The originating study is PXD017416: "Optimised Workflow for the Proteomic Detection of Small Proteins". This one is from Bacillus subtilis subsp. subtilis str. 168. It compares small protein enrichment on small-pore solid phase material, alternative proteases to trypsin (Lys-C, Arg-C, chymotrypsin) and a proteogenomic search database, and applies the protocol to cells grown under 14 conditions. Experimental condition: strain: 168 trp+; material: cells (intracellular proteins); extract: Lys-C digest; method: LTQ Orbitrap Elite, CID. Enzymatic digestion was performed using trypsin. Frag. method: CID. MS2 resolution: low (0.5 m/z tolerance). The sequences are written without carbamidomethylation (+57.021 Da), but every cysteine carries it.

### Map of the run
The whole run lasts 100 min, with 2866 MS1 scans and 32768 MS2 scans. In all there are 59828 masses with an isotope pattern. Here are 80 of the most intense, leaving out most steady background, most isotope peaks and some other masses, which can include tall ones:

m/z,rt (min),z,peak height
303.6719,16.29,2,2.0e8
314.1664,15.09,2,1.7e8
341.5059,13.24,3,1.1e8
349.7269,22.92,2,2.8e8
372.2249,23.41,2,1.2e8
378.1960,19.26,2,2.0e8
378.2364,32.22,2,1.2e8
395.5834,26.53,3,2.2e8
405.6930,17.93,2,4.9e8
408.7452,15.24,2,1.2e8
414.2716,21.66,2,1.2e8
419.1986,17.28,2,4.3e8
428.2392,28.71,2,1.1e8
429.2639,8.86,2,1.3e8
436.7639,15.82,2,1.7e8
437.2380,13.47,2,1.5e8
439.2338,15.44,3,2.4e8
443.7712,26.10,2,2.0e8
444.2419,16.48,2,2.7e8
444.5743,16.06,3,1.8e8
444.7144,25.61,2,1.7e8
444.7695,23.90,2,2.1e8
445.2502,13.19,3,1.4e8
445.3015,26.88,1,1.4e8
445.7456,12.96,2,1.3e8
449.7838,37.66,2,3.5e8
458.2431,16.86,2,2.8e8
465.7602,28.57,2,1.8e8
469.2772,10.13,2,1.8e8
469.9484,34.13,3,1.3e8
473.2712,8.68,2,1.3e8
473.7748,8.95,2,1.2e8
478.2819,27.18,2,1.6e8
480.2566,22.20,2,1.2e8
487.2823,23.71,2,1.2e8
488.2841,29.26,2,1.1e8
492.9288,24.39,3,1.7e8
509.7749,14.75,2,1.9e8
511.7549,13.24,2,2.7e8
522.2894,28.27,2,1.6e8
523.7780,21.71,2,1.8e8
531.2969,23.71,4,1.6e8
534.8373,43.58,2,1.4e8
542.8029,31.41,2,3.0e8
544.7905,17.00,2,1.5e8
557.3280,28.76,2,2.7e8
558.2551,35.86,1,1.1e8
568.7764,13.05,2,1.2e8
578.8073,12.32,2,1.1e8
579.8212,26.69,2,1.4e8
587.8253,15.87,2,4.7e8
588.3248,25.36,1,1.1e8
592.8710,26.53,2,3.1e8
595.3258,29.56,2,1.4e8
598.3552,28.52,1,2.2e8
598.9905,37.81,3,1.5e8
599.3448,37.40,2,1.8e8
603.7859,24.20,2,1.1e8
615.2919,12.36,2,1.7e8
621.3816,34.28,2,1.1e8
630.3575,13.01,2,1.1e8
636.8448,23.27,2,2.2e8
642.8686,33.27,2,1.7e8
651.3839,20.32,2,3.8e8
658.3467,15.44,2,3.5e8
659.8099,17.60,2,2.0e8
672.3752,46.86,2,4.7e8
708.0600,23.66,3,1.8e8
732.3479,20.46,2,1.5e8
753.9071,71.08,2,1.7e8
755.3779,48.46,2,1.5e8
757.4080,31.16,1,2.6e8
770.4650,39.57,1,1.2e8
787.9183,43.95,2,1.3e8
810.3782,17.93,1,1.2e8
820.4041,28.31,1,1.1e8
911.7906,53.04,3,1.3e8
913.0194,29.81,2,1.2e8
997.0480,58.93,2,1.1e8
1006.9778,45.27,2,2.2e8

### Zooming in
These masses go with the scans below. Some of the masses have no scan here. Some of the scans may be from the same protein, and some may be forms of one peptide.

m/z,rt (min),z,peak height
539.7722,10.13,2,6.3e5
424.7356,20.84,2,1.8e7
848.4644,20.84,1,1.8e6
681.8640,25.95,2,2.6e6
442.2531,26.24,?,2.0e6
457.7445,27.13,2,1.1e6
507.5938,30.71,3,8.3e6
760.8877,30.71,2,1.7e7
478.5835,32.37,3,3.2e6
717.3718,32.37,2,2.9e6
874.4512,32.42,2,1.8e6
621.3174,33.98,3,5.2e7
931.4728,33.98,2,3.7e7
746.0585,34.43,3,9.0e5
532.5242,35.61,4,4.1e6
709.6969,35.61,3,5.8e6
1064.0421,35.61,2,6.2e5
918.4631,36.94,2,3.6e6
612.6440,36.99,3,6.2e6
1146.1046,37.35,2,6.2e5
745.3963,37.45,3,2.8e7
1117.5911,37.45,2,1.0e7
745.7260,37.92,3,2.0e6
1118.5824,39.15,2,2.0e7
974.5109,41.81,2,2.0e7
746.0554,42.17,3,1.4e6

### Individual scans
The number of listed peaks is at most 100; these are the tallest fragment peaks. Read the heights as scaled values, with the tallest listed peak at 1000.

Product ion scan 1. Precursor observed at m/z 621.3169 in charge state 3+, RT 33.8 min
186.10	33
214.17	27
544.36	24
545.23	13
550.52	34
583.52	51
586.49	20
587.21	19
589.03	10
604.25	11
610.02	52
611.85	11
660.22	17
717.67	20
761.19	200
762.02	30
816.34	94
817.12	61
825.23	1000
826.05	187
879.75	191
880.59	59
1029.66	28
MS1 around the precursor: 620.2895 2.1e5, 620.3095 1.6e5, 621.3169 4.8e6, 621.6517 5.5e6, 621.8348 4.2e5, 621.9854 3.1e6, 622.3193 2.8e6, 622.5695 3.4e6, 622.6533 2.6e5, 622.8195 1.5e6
Fragment ions: 761.19 = y14(2+), 825.23 = y15(2+) +Q, 550.52 = y15(3+), 583.52 = y16(3+) +V, 214.17 = b2 +NV, 186.10 = a2, 816.34 = y15-18(2+) or y15-17(2+)
Likeliest peptide: NVQSDAAAVQEFDRLAK
Match confidence: fairly confident

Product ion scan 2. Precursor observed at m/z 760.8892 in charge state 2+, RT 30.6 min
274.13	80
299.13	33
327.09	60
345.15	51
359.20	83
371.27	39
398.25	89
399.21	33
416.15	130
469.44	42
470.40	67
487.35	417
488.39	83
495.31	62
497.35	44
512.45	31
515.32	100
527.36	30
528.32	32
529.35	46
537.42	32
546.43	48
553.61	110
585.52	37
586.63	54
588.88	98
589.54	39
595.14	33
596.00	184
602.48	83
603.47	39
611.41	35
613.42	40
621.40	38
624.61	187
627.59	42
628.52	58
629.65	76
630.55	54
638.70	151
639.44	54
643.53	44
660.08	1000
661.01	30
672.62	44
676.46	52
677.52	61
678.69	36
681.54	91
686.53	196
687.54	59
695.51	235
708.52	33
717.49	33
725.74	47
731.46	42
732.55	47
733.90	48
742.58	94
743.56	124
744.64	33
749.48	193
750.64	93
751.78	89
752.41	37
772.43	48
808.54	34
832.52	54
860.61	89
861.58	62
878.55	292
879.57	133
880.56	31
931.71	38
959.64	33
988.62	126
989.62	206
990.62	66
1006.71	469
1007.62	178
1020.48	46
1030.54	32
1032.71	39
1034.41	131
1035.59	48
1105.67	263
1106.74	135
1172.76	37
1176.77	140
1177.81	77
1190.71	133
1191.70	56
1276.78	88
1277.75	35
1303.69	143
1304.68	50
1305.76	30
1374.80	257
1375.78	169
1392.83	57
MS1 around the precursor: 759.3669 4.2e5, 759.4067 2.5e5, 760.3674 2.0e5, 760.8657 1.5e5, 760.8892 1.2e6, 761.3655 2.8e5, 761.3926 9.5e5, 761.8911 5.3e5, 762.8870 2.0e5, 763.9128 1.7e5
Fragment ions: 487.35 = y4, 602.48 = y5 +D, 749.48 = y6 +F, 878.55 = y7 +E, 1006.71 = y8 +Q, 1105.67 = y9 +V, 553.61 = y9(2+), 1176.77 = y10 +A, 588.88 = y10(2+), 624.61 = y11(2+) +A, 660.08 = y12(2+) +A, 274.13 = b3 +SDA, 345.15 = b4 +A, 416.15 = b5 +A, 515.32 = b6 +V, 772.43 = b8 +QE, 1034.41 = b10 +FD, 1190.71 = b11 +R, 596.00 = b11(2+), 1303.69 = b12 +L, 1374.80 = b13 +A, 469.44 = y4-18, 470.40 = y4-17, 731.46 = y6-18, 732.55 = y6-17, 860.61 = y7-18, 988.62 = y8-18, 989.62 = y8-17, 327.09 = b4-18, 398.25 = b5-18, 497.35 = b6-18, 399.21 = b5-18 iso1, 488.39 = y4 iso1, 603.47 = y5 iso1, 750.64 = y6 iso1, 879.57 = y7 iso1, 990.62 = y8-17 iso1, 1007.62 = y8 iso1, 1035.59 = b10 iso1, 1106.74 = y9 iso1, 1177.81 = y10 iso1, 1191.70 = b11 iso1, 1304.68 = b12 iso1, 1375.78 = b13 iso1
Likeliest peptide: SDAAAVQEFDRLAK
Match confidence: confident

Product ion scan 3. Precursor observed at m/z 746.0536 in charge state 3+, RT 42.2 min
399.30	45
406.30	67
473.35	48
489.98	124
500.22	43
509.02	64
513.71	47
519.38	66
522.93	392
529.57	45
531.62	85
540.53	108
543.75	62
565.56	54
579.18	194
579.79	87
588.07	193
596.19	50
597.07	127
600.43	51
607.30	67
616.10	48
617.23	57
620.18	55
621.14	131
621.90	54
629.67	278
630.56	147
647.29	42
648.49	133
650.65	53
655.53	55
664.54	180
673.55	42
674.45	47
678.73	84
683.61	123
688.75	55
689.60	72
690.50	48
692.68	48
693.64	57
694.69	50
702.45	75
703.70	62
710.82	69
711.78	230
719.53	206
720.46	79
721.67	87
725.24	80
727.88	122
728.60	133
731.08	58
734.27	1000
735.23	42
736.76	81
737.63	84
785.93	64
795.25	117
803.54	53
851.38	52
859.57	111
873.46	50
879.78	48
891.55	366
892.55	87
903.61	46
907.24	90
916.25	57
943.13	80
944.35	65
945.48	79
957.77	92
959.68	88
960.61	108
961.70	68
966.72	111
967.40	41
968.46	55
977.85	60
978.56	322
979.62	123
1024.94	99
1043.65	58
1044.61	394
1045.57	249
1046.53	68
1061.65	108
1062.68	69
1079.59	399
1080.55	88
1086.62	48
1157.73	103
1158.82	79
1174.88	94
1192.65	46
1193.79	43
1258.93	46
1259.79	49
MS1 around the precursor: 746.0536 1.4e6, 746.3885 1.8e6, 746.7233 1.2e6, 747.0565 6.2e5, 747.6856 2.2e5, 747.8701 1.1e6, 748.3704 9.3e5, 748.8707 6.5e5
Fragment ions: 406.30 = y4, 519.38 = y5 +I, 648.49 = y6 +E, 719.53 = y7 +A, 891.55 = y9 +N[Deamidated]G, 978.56 = y10 +S, 489.98 = y10(2+), 1079.59 = y11 +T, 540.53 = y11(2+), 1192.65 = y12 +L, 597.07 = y12(2+), 945.48 = b8, 1044.61 = b9 +V, 522.93 = b9(2+), 1157.73 = b10 +L, 673.55 = b12(2+) +TS, 731.08 = b13(2+) +N[Deamidated], 795.25 = b15(2+) +GA, 859.57 = b16(2+) +E, 966.72 = b18(2+) +IT, 702.45 = y7-17, 873.46 = y9-18, 588.07 = y12-18(2+), 621.14 = b11-18(2+), 664.54 = b12-18(2+), 907.24 = b17-18(2+), 957.77 = b18-18(2+), 720.46 = y7 iso1, 892.55 = y9 iso1, 979.62 = y10 iso1, 1080.55 = y11 iso1, 1158.82 = b10 iso1, 1193.79 = y12 iso1
Likeliest peptide: AVIERFNN[Deamidated]VLTSN[Deamidated]GAEITGTK
Match confidence: tentative
Lower-ranked matches: AVIERFN[Deamidated]NVLTSN[Deamidated]GAEITGTK [tentative]; AVIER[Deamidated]FNNVLTSN[Deamidated]GAEITGTK [doubtful]
The peaks do not settle the modification site.

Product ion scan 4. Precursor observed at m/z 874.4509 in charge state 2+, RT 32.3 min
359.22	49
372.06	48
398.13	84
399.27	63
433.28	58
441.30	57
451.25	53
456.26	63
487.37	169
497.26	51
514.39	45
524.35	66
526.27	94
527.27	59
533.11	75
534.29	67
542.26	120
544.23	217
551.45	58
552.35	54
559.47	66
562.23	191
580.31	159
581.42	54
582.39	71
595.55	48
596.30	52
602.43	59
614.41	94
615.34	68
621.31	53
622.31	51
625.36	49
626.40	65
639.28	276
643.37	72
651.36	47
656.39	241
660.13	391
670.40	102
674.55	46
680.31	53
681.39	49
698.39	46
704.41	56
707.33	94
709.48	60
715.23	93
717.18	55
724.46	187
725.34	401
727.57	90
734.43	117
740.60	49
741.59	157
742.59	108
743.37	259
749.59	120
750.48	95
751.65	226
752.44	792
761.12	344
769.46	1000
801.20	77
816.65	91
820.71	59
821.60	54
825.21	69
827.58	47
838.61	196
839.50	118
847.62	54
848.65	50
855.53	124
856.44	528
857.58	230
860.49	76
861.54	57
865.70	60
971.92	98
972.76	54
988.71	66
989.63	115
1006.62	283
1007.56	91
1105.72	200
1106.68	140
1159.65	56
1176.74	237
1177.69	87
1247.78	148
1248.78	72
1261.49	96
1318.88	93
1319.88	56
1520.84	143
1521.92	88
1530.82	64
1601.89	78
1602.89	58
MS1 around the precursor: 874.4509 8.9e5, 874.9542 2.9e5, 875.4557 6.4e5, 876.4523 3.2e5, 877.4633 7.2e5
Against scan 2, the neutral mass is about 227.12 Da heavier. Recurring here: scan 2's y4, y5, y6, y8, y9, y10 and y12(2+). Shifted by that mass: that scan's b5 to 643.37 (b7 here), b12 to 1530.82 (b14 here), b13 to 1601.89 (b15 here).
Fragment ions: 487.37 = y4, 602.43 = y5 +D, 749.59 = y6 +F, 1006.62 = y8 +QE, 1105.72 = y9 +V, 1176.74 = y10 +A, 1247.78 = y11 +A, 1318.88 = y12 +A, 660.13 = y12(2+), 1520.84 = y14 +SD, 761.12 = y14(2+), 643.37 = b7, 1530.82 = b14, 1601.89 = b15 +A, 860.49 = y7-18, 989.63 = y8-17, 1159.65 = y10-17, 625.36 = b7-18, 626.40 = b7-17, 724.46 = b8-18, 725.34 = b8-17, 865.70 = prec-18(2+), 1007.56 = y8 iso1, 1106.68 = y9 iso1, 1177.69 = y10 iso1, 1248.78 = y11 iso1, 1319.88 = y12 iso1, 1521.92 = y14 iso1, 1602.89 = b15 iso1
Likeliest peptide: VQSDAAAVQEFDRLAK
Match confidence: confident

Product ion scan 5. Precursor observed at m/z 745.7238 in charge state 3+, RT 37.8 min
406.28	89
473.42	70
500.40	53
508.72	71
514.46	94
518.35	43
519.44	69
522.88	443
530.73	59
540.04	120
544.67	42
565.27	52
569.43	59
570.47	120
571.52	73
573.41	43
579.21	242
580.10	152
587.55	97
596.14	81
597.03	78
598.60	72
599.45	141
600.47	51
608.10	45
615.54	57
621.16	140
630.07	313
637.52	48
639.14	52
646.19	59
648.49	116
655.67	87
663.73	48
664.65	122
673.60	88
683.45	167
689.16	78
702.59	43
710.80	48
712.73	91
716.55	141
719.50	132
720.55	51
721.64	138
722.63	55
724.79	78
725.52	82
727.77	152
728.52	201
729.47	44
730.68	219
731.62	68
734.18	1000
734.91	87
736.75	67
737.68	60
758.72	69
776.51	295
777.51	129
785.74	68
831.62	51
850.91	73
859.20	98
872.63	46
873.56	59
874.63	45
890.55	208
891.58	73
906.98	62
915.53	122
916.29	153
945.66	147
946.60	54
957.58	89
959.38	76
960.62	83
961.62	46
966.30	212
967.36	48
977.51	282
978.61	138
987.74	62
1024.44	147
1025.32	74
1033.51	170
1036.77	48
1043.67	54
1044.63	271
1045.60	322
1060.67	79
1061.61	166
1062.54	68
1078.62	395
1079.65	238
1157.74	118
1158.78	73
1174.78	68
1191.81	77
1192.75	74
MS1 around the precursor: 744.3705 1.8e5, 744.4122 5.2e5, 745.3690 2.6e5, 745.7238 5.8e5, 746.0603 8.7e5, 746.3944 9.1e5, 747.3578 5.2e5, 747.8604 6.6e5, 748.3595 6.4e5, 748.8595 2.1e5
Fragment ions: 406.28 = y4, 519.44 = y5 +I, 648.49 = y6 +E, 719.50 = y7 +A, 776.51 = y8 +G, 890.55 = y9 +N, 977.51 = y10 +S, 1078.62 = y11 +T, 540.04 = y11(2+), 569.43 = b5, 716.55 = b6 +F, 831.62 = b7 +N[Deamidated], 945.66 = b8 +N, 1044.63 = b9 +V, 522.88 = b9(2+), 1157.74 = b10 +L, 630.07 = b11(2+) +T, 673.60 = b12(2+) +S, 730.68 = b13(2+) +N, 859.20 = b16(2+) +GAE, 915.53 = b17(2+) +I, 966.30 = b18(2+) +T, 1061.61 = y11-17, 587.55 = y12-18(2+), 570.47 = b10-18(2+), 664.65 = b12-18(2+), 721.64 = b13-18(2+), 720.55 = y7 iso1, 777.51 = y8 iso1, 891.58 = y9 iso1, 946.60 = b8 iso1, 978.61 = y10 iso1, 1062.54 = y11-17 iso1, 1079.65 = y11 iso1, 1158.78 = b10 iso1
Likeliest peptide: AVIERFN[Deamidated]NVLTSNGAEITGTK
Match confidence: leaning
Lower-ranked matches: AVIERFNN[Deamidated]VLTSNGAEITGTK [doubtful]
The peaks do not settle the modification site.

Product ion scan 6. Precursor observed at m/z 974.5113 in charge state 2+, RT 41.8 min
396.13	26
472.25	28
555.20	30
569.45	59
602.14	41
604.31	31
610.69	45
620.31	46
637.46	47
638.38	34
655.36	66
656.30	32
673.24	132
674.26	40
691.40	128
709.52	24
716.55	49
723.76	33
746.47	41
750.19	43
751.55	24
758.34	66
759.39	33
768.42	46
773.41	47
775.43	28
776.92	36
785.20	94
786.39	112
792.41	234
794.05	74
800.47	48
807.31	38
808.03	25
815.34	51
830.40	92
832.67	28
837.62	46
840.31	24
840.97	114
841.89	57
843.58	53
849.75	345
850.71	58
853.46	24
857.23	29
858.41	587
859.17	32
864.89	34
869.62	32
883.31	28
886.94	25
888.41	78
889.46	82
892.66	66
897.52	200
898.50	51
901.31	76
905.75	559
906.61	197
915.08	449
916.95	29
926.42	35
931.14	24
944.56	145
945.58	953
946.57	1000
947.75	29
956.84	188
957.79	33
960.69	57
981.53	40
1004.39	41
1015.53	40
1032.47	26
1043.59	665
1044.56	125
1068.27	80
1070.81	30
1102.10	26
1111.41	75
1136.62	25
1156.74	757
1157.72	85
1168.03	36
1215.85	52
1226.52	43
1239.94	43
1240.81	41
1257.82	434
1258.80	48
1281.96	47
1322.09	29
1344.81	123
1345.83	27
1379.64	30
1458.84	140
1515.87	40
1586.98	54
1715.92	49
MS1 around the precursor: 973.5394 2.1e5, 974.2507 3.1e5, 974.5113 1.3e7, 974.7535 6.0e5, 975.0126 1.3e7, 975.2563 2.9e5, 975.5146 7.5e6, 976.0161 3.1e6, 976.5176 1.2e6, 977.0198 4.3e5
Fragment ions: 604.31 = y6, 691.40 = y7 +S, 792.41 = y8 +T, 905.75 = y9 +L, 768.42 = y14(2+), 889.46 = y16(2+) +IE, 569.45 = b5, 716.55 = b6 +F, 830.40 = b7 +N, 944.56 = b8 +N, 1043.59 = b9 +V, 1156.74 = b10 +L, 1257.82 = b11 +T, 1344.81 = b12 +S, 1458.84 = b13 +N, 1515.87 = b14 +G, 1586.98 = b15 +A, 1715.92 = b16 +E, 858.41 = b16(2+), 915.08 = b17(2+) +I, 472.25 = y5-18, 775.43 = y8-17, 785.20 = b15-18(2+), 673.24 = b12(2+) or y7-18, 906.61 = y9 iso1, 1044.56 = b9 iso1, 1157.72 = b10 iso1, 1258.80 = b11 iso1, 1345.83 = b12 iso1
Likeliest peptide: AVIERFNNVLTSNGAEIT
Match confidence: confident

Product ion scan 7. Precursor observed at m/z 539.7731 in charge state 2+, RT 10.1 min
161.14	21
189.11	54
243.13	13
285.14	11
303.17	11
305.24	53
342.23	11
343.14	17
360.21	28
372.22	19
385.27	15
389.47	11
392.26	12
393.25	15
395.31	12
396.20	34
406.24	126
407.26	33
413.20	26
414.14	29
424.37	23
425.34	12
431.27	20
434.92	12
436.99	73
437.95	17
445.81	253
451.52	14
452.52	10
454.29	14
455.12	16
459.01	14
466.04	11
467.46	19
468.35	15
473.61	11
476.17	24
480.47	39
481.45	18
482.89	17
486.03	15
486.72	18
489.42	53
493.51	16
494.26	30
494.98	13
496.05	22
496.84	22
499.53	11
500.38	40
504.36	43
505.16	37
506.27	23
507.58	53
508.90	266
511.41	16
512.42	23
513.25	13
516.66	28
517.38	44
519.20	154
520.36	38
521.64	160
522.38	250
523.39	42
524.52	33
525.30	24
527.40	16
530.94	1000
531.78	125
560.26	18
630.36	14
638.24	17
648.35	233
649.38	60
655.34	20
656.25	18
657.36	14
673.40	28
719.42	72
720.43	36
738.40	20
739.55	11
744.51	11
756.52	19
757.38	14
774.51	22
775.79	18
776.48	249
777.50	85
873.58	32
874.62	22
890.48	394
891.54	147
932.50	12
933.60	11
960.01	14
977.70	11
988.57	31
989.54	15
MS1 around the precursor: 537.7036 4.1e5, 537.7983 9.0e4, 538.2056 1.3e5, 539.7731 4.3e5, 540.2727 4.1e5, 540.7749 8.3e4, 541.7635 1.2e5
Fragment ions: 305.24 = y3 +GTK, 406.24 = y4 +T, 519.20 = y5 +I, 648.35 = y6 +E, 719.42 = y7 +A, 776.48 = y8 +G, 890.48 = y9 +N, 445.81 = y9(2+), 189.11 = b2 +TS, 360.21 = b4 +NG, 431.27 = b5 +A, 673.40 = b7 +EI, 774.51 = b8 +T, 413.20 = b5-18, 414.14 = b5-17, 655.34 = b7-18, 161.14 = a2, 530.94 = prec-18(2+), 407.26 = y4 iso1, 520.36 = y5 iso1, 649.38 = y6 iso1, 720.43 = y7 iso1, 777.50 = y8 iso1, 891.54 = y9 iso1
Likeliest peptide: TSNGAEITGTK
Match confidence: confident

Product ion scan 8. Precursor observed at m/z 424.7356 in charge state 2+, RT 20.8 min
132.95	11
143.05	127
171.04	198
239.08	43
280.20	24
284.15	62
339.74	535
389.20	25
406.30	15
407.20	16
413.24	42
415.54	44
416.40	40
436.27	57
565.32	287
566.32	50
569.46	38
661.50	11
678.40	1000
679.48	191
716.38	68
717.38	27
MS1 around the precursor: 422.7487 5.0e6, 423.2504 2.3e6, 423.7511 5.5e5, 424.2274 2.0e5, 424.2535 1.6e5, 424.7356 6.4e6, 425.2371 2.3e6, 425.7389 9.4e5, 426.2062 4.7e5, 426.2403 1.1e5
Compared with scan 6, this peptide measures about 1099.55 Da lighter. Recurring here: that scan's b5 and b6. Shifted by that mass, divided by the ion's charge: scan 6's y16(2+) to 339.74 (y5(2+) here).
Fragment ions: 280.20 = y2 +FN, 436.27 = y3 +R, 565.32 = y4 +E, 678.40 = y5 +I, 339.74 = y5(2+), 389.20 = y6(2+) +V, 171.04 = b2 +AV, 284.15 = b3 +I, 413.24 = b4 +E, 569.46 = b5 +R, 716.38 = b6 +F, 143.05 = a2, 566.32 = y4 iso1, 679.48 = y5 iso1, 717.38 = b6 iso1
Likeliest peptide: AVIERFN
Match confidence: confident

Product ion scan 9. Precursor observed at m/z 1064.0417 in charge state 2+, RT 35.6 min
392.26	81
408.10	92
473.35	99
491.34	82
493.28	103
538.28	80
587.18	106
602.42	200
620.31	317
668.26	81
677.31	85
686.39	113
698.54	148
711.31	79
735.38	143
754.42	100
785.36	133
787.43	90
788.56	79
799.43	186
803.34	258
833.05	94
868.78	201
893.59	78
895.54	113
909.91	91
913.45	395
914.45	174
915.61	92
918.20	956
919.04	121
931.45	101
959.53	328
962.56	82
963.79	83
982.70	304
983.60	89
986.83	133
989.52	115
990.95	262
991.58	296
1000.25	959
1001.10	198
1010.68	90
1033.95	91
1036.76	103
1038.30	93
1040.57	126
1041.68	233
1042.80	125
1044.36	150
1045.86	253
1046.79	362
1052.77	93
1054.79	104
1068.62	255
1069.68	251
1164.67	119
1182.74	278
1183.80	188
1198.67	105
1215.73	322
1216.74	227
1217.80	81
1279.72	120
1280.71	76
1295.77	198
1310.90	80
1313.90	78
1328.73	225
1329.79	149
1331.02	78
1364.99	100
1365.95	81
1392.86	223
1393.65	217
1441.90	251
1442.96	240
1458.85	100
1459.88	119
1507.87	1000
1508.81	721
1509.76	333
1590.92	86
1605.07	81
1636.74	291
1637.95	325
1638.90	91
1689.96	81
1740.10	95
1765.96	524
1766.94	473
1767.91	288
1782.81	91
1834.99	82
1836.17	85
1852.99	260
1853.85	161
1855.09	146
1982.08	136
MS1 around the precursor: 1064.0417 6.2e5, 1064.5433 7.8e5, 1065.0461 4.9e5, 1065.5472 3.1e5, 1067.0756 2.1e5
Fragment ions: 491.34 = y4, 620.31 = y5 +E, 735.38 = y6 +D, 962.56 = y8 +NI, 1215.73 = y10 +RP, 1328.73 = y11 +I, 1441.90 = y12 +I, 1605.07 = y13 +Y, 868.78 = y14(2+) +M, 918.20 = y15(2+) +V, 982.70 = y16(2+) +E, 392.26 = b3 +YEV, 686.39 = b5 +MY, 799.43 = b6 +I, 1068.62 = b8 +IR, 1279.72 = b10 +PN, 1392.86 = b11 +I, 1507.87 = b12 +D, 1636.74 = b13 +E, 1765.96 = b14 +E, 1852.99 = b15 +S, 602.42 = y5-18, 1198.67 = y10-17, 1834.99 = y15 or b15-18, 1216.74 = y10 iso1, 1280.71 = b10 iso1, 1329.79 = y11 iso1, 1442.96 = y12 iso1, 1508.81 = b12 iso1, 1766.94 = b14 iso1, 1853.85 = b15 iso1
Likeliest peptide: YEVMYIIRPNIDEESKK
Match confidence: confident

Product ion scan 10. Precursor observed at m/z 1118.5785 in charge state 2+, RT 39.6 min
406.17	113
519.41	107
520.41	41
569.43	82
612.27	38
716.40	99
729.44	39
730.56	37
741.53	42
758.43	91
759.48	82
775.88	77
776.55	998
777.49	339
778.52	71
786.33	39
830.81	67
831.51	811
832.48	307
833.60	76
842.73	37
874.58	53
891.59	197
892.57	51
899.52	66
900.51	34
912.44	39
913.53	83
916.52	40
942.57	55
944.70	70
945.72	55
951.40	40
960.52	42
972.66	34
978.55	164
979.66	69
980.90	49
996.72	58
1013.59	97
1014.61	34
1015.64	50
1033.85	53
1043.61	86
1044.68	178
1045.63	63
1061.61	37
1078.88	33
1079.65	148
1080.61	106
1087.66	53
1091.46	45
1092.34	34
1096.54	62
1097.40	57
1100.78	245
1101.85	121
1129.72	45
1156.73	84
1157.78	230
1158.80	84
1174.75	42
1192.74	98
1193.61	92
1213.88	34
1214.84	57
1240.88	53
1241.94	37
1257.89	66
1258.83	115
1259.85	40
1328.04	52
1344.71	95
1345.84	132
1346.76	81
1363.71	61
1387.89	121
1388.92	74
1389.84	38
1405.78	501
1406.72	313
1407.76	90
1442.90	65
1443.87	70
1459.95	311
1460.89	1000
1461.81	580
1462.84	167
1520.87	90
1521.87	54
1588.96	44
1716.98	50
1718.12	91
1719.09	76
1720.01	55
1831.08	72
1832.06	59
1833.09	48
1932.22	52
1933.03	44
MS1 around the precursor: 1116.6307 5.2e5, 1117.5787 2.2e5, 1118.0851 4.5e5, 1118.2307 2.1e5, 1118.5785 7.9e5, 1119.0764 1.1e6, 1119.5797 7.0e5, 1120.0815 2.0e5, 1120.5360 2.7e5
Against scan 7, the neutral mass is about 1157.61 Da heavier. Shared peaks include scan 7's y4, y5 and y8. Moved by the same mass: scan 7's b5 to 1588.96 (b15 here), b7 to 1831.08 (b17 here), b8 to 1932.22 (b18 here).
Fragment ions: 406.17 = y4, 519.41 = y5 +I, 776.55 = y8 +GAE, 891.59 = y9 +N[Deamidated], 978.55 = y10 +S, 1079.65 = y11 +T, 1192.74 = y12 +L, 1405.78 = y14 +NV, 1520.87 = y15 +N[Deamidated], 569.43 = b5, 716.40 = b6 +F, 831.51 = b7 +N[Deamidated], 1044.68 = b9 +NV, 1157.78 = b10 +L, 1258.83 = b11 +T, 1345.84 = b12 +S, 1460.89 = b13 +N[Deamidated], 1588.96 = b15 +GA, 1831.08 = b17 +EI, 1932.22 = b18 +T, 874.58 = y9-17, 960.52 = y10-18, 1061.61 = y11-18, 1174.75 = y12-18, 1387.89 = y14-18, 1240.88 = b11-18, 1442.90 = b13-18, 1443.87 = b13-17, 1129.72 = a10, 520.41 = y5 iso1, 777.49 = y8 iso1, 832.48 = b7 iso1, 892.57 = y9 iso1, 979.66 = y10 iso1, 1045.63 = b9 iso1, 1080.61 = y11 iso1, 1158.80 = b10 iso1, 1193.61 = y12 iso1, 1241.94 = b11-18 iso1, 1259.85 = b11 iso1, 1346.76 = b12 iso1, 1388.92 = y14-18 iso1, 1406.72 = y14 iso1, 1461.81 = b13 iso1, 1521.87 = y15 iso1, 1832.06 = b17 iso1, 1933.03 = b18 iso1
Likeliest peptide: AVIERFN[Deamidated]NVLTSN[Deamidated]GAEITGTK
Match confidence: leaning
Lower-ranked matches: AVIERFNN[Deamidated]VLTSN[Deamidated]GAEITGTK [doubtful]
The peaks do not settle the modification site.

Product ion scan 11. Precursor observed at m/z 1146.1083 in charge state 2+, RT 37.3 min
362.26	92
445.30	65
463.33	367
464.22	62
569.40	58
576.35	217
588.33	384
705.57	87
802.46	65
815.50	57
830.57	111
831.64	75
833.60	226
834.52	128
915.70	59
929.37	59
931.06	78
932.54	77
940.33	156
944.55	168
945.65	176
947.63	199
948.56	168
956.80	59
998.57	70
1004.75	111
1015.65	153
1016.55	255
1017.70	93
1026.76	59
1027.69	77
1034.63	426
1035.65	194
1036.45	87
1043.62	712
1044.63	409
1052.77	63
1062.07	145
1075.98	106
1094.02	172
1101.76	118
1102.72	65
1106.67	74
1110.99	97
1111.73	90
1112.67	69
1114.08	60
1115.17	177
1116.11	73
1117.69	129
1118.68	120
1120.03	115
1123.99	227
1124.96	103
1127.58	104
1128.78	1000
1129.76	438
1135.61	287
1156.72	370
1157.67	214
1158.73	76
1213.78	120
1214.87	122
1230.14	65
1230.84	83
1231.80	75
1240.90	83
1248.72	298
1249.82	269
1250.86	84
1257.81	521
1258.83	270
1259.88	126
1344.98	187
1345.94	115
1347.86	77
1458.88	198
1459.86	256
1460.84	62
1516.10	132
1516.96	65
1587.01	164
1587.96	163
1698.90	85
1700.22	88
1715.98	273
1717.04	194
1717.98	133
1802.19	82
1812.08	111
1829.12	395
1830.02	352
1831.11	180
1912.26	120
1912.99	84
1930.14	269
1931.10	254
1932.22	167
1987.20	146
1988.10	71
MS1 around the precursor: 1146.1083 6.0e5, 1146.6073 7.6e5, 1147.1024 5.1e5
Fragment ions: nothing assigned
Likeliest peptide: unassigned

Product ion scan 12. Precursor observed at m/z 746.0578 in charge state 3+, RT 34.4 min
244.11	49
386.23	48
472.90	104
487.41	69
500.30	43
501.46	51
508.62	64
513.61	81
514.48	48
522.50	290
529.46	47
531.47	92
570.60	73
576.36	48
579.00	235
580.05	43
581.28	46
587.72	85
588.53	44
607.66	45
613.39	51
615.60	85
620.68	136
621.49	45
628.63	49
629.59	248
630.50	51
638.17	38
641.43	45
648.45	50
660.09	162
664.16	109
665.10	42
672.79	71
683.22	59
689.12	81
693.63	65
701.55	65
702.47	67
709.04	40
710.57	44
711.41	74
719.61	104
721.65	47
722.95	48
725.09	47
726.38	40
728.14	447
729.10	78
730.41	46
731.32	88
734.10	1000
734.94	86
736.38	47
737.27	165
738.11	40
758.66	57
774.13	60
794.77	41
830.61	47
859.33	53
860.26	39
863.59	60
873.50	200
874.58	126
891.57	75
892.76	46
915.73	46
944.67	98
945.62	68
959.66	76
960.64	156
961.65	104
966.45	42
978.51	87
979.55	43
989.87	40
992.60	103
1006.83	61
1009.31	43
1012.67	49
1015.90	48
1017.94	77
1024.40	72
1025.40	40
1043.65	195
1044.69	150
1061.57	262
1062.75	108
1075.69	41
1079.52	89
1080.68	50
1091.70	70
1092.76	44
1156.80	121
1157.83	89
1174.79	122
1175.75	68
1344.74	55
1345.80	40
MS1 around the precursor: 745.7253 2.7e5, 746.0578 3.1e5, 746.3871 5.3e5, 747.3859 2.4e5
Fragment ions: 648.45 = y6, 719.61 = y7 +A, 891.57 = y9 +N[Deamidated]G, 978.51 = y10 +S, 1079.52 = y11 +T, 830.61 = b7, 944.67 = b8 +N, 472.90 = b8(2+), 1043.65 = b9 +V, 522.50 = b9(2+), 1156.80 = b10 +L, 579.00 = b10(2+), 629.59 = b11(2+) +T, 1344.74 = b12 +S, 915.73 = b17(2+), 501.46 = y5-18, 701.55 = y7-18, 873.50 = y9-18, 960.64 = y10-18, 531.47 = y11-18(2+), 620.68 = b11-18(2+), 664.16 = b12-18(2+), 874.58 = y9-18 iso1, 892.76 = y9 iso1, 945.62 = b8 iso1, 961.65 = y10-18 iso1, 979.55 = y10 iso1, 1044.69 = b9 iso1, 1080.68 = y11 iso1, 1157.83 = b10 iso1, 1345.80 = b12 iso1
Likeliest peptide: AVIERFNNVLTSN[Deamidated]GAEITGTK picked at isotope +1
Match confidence: fairly confident

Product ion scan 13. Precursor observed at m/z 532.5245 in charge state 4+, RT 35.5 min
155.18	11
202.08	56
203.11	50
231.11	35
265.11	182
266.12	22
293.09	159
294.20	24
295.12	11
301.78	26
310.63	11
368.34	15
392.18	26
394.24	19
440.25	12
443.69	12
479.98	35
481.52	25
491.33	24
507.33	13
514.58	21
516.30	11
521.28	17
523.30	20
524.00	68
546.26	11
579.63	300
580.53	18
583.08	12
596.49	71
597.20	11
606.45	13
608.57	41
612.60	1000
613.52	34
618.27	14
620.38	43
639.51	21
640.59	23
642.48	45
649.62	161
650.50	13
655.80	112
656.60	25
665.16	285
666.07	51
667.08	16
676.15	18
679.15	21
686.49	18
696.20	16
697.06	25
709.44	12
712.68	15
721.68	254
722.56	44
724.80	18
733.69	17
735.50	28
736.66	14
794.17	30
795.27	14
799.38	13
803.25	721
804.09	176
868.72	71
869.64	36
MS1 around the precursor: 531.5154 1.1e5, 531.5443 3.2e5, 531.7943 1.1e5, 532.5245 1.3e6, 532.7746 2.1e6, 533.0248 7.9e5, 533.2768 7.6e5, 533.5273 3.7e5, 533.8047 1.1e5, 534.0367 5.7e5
The same neutral mass as scan 9, in a different charge state and at about the same time. The peaks in common include that scan's b3, y4, y5, y6 and y14(2+).
Fragment ions: 491.33 = y4, 620.38 = y5 +E, 735.50 = y6 +D, 608.57 = y10(2+), 665.16 = y11(2+) +I, 721.68 = y12(2+) +I, 803.25 = y13(2+) +Y, 868.72 = y14(2+) +M, 579.63 = y14(3+), 612.60 = y15(3+) +V, 293.09 = b2 +YE, 392.18 = b3 +V, 523.30 = b4 +M, 640.59 = b10(2+), 697.06 = b11(2+) +I, 265.11 = a2, 655.80 = y11-18(2+) or y16(3+), 736.66 = y6 iso1
Likeliest peptide: YEVMYIIRPNIDEESKK
Match confidence: confident

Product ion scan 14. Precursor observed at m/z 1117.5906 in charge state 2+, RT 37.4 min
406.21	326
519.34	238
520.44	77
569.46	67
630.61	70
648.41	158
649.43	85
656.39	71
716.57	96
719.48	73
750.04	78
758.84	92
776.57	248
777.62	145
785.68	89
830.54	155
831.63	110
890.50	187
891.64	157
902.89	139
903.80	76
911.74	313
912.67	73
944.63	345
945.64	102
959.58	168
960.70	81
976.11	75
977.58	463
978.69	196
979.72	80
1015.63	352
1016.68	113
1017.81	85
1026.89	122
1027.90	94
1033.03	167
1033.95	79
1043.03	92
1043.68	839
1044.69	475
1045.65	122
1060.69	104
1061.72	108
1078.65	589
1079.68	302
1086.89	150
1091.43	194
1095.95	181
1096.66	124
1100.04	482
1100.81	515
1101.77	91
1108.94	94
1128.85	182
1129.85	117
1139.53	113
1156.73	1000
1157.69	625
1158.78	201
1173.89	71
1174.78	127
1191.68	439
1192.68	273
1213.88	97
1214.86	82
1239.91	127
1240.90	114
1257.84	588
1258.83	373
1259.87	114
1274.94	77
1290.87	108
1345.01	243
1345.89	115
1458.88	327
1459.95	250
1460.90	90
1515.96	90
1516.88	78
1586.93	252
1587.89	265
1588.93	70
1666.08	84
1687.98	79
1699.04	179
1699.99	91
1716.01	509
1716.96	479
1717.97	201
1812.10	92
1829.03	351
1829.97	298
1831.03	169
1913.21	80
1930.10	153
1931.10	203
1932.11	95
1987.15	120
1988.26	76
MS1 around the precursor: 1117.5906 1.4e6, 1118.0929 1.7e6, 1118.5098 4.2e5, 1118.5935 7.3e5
Relative to scan 6, this peptide measures about 286.16 Da heavier. Recurring here: that scan's b8, b9, b10, b11, b13, b14, b15 and b16. Shifted by that mass, divided by the ion's charge: that scan's y6 to 890.50 (y9 here), y7 to 977.58 (y10 here), y8 to 1078.65 (y11 here), y9 to 1191.68 (y12 here), y14(2+) to 911.74 (y17(2+) here).
Fragment ions: 406.21 = y4, 519.34 = y5 +I, 648.41 = y6 +E, 719.48 = y7 +A, 776.57 = y8 +G, 890.50 = y9 +N, 977.58 = y10 +S, 1078.65 = y11 +T, 1191.68 = y12 +L, 1290.87 = y13 +V, 1666.08 = y16 +FNN, 911.74 = y17(2+) +R, 976.11 = y18(2+) +E, 569.46 = b5, 716.57 = b6 +F, 830.54 = b7 +N, 944.63 = b8 +N, 1043.68 = b9 +V, 1156.73 = b10 +L, 1257.84 = b11 +T, 1458.88 = b13 +SN, 1515.96 = b14 +G, 1586.93 = b15 +A, 1716.01 = b16 +E, 1829.03 = b17 +I, 1930.10 = b18 +T, 1987.15 = b19 +G, 959.58 = y10-18, 1173.89 = y12-18, 1699.04 = b16-17, 1812.10 = b17-17, 1913.21 = b18-17, 1015.63 = a9, 1687.98 = a16, 1108.94 = prec-18(2+), 520.44 = y5 iso1, 649.43 = y6 iso1, 777.62 = y8 iso1, 945.64 = b8 iso1, 960.70 = y10-18 iso1, 978.69 = y10 iso1, 1044.69 = b9 iso1, 1079.68 = y11 iso1, 1157.69 = b10 iso1, 1192.68 = y12 iso1, 1258.83 = b11 iso1, 1459.95 = b13 iso1, 1516.88 = b14 iso1, 1587.89 = b15 iso1, 1699.99 = b16-17 iso1, 1716.96 = b16 iso1, 1829.97 = b17 iso1, 1931.10 = b18 iso1, 1988.26 = b19 iso1
Likeliest peptide: AVIERFNNVLTSNGAEITGTK
Match confidence: confident

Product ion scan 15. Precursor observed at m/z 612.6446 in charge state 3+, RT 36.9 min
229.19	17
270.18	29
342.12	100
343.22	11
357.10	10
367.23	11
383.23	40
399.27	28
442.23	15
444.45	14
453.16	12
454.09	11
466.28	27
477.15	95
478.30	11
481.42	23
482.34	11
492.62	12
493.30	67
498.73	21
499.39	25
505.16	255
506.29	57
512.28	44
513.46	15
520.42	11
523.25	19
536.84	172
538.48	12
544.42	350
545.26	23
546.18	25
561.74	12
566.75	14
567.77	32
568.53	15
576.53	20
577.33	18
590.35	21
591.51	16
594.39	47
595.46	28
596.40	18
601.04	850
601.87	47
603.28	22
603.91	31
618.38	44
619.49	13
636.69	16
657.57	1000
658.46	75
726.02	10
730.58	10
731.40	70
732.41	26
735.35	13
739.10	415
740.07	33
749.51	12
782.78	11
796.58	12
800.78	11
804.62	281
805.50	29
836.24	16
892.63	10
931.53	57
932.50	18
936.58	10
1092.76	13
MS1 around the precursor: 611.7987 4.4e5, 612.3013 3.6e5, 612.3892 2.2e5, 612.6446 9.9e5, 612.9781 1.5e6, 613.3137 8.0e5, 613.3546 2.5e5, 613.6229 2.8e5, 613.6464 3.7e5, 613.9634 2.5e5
Fragment ions: 931.53 = y8, 466.28 = y8(2+), 544.42 = y9(2+) +R, 601.04 = y10(2+) +I, 657.57 = y11(2+) +I, 739.10 = y12(2+) +Y, 804.62 = y13(2+) +M, 536.84 = y13(3+), 342.12 = b3-18, 505.16 = b4-18, 618.38 = b5-18, 731.40 = b6-18, 506.29 = b4-18 iso1, 619.49 = b5-18 iso1, 732.41 = b6-18 iso1, 932.50 = y8 iso1
Likeliest peptide: EVMYIIRPNIDEESK
Match confidence: confident

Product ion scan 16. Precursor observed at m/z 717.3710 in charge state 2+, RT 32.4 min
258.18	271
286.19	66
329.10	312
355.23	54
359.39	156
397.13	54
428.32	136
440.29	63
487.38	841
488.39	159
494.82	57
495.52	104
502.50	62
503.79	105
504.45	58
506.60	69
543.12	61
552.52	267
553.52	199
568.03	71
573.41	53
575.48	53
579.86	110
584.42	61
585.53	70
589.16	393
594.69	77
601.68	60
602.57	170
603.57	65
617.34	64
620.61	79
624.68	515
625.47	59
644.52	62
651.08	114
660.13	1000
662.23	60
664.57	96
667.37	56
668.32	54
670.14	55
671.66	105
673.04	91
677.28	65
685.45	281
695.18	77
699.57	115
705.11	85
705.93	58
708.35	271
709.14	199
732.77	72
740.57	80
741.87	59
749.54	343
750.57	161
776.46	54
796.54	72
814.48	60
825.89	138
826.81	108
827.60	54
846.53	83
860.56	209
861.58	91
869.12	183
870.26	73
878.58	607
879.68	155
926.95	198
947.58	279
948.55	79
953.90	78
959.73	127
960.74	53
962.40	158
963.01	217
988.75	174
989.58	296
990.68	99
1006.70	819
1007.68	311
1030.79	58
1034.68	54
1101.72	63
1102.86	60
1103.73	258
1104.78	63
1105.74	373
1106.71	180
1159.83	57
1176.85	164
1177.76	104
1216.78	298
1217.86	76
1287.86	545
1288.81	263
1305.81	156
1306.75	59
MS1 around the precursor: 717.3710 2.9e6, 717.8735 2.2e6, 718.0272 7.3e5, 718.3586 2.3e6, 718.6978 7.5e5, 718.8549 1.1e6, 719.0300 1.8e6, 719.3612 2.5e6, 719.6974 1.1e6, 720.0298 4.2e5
Relative to scan 2, this peptide measures about 87.04 Da lighter. Shared peaks include that scan's y6, y7, y8, y9, y10, y10(2+), y11(2+) and y12(2+). Moved by the same mass: that scan's b4 to 258.18 (b3 here), b5 to 329.10 (b4 here), b6 to 428.32 (b5 here), b8 to 685.45 (b7 here), b10 to 947.58 (b9 here).
Fragment ions: 487.38 = y4, 602.57 = y5 +D, 749.54 = y6 +F, 878.58 = y7 +E, 1006.70 = y8 +Q, 1105.74 = y9 +V, 1176.85 = y10 +A, 589.16 = y10(2+), 624.68 = y11(2+) +A, 660.13 = y12(2+) +A, 258.18 = b3 +DAA, 329.10 = b4 +A, 428.32 = b5 +V, 685.45 = b7 +QE, 947.58 = b9 +FD, 1103.73 = b10 +R, 552.52 = b10(2+), 1216.78 = b11 +L, 1287.86 = b12 +A, 584.42 = y5-18, 585.53 = y5-17, 860.56 = y7-18, 1159.83 = y10-17, 667.37 = b7-18, 814.48 = b8-18, 708.35 = prec-18(2+), 488.39 = y4 iso1, 603.57 = y5 iso1, 750.57 = y6 iso1, 879.68 = y7 iso1, 948.55 = b9 iso1, 1007.68 = y8 iso1, 1104.78 = b10 iso1, 1106.71 = y9 iso1, 1177.76 = y10 iso1, 1217.86 = b11 iso1, 1288.81 = b12 iso1
Likeliest peptide: DAAAVQEFDRLAK
Match confidence: confident

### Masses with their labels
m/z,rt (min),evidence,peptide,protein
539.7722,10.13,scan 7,TSNGAEITGTK,rpsF
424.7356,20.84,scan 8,AVIERFN,rpsF
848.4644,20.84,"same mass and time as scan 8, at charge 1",AVIERFN,rpsF
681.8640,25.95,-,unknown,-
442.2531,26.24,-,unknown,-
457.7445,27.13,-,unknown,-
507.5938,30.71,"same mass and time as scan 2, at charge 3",SDAAAVQEFDRLAK,rpsF
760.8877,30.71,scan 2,SDAAAVQEFDRLAK,rpsF
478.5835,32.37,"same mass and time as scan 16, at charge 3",DAAAVQEFDRLAK,rpsF
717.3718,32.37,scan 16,DAAAVQEFDRLAK,rpsF
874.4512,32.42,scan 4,VQSDAAAVQEFDRLAK,rpsF
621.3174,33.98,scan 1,NVQSDAAAVQEFDRLAK,rpsF
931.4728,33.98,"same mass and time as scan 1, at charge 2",NVQSDAAAVQEFDRLAK,rpsF
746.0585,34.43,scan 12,AVIERFNNVLTSN[Deamidated]GAEITGTK picked at isotope +1,rpsF
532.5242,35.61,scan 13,YEVMYIIRPNIDEESKK,rpsF
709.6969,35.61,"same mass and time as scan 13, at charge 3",YEVMYIIRPNIDEESKK,rpsF
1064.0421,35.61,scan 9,YEVMYIIRPNIDEESKK,rpsF
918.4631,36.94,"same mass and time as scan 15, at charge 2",EVMYIIRPNIDEESK,rpsF
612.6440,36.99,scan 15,EVMYIIRPNIDEESK,rpsF
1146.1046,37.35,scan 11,unknown,-
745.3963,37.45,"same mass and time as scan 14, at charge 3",AVIERFNNVLTSNGAEITGTK,rpsF
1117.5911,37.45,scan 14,AVIERFNNVLTSNGAEITGTK,rpsF
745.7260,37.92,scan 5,AVIERFN[Deamidated]NVLTSNGAEITGTK (site uncertain),rpsF
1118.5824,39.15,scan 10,AVIERFN[Deamidated]NVLTSN[Deamidated]GAEITGTK (site uncertain),rpsF
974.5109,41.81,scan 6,AVIERFNNVLTSNGAEIT,rpsF
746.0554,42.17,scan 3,AVIERFNN[Deamidated]VLTSN[Deamidated]GAEITGTK (site uncertain),rpsF

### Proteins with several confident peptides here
- Scans 1, 2, 3, 4, 5, 6, 7, 8, 9, 10, 12, 13, 14, 15 and 16: 10 peptides of Small ribosomal subunit protein bS6 (rpsF, P21468). These scans cover residues 4-41 and 64-80 of its 95 residues.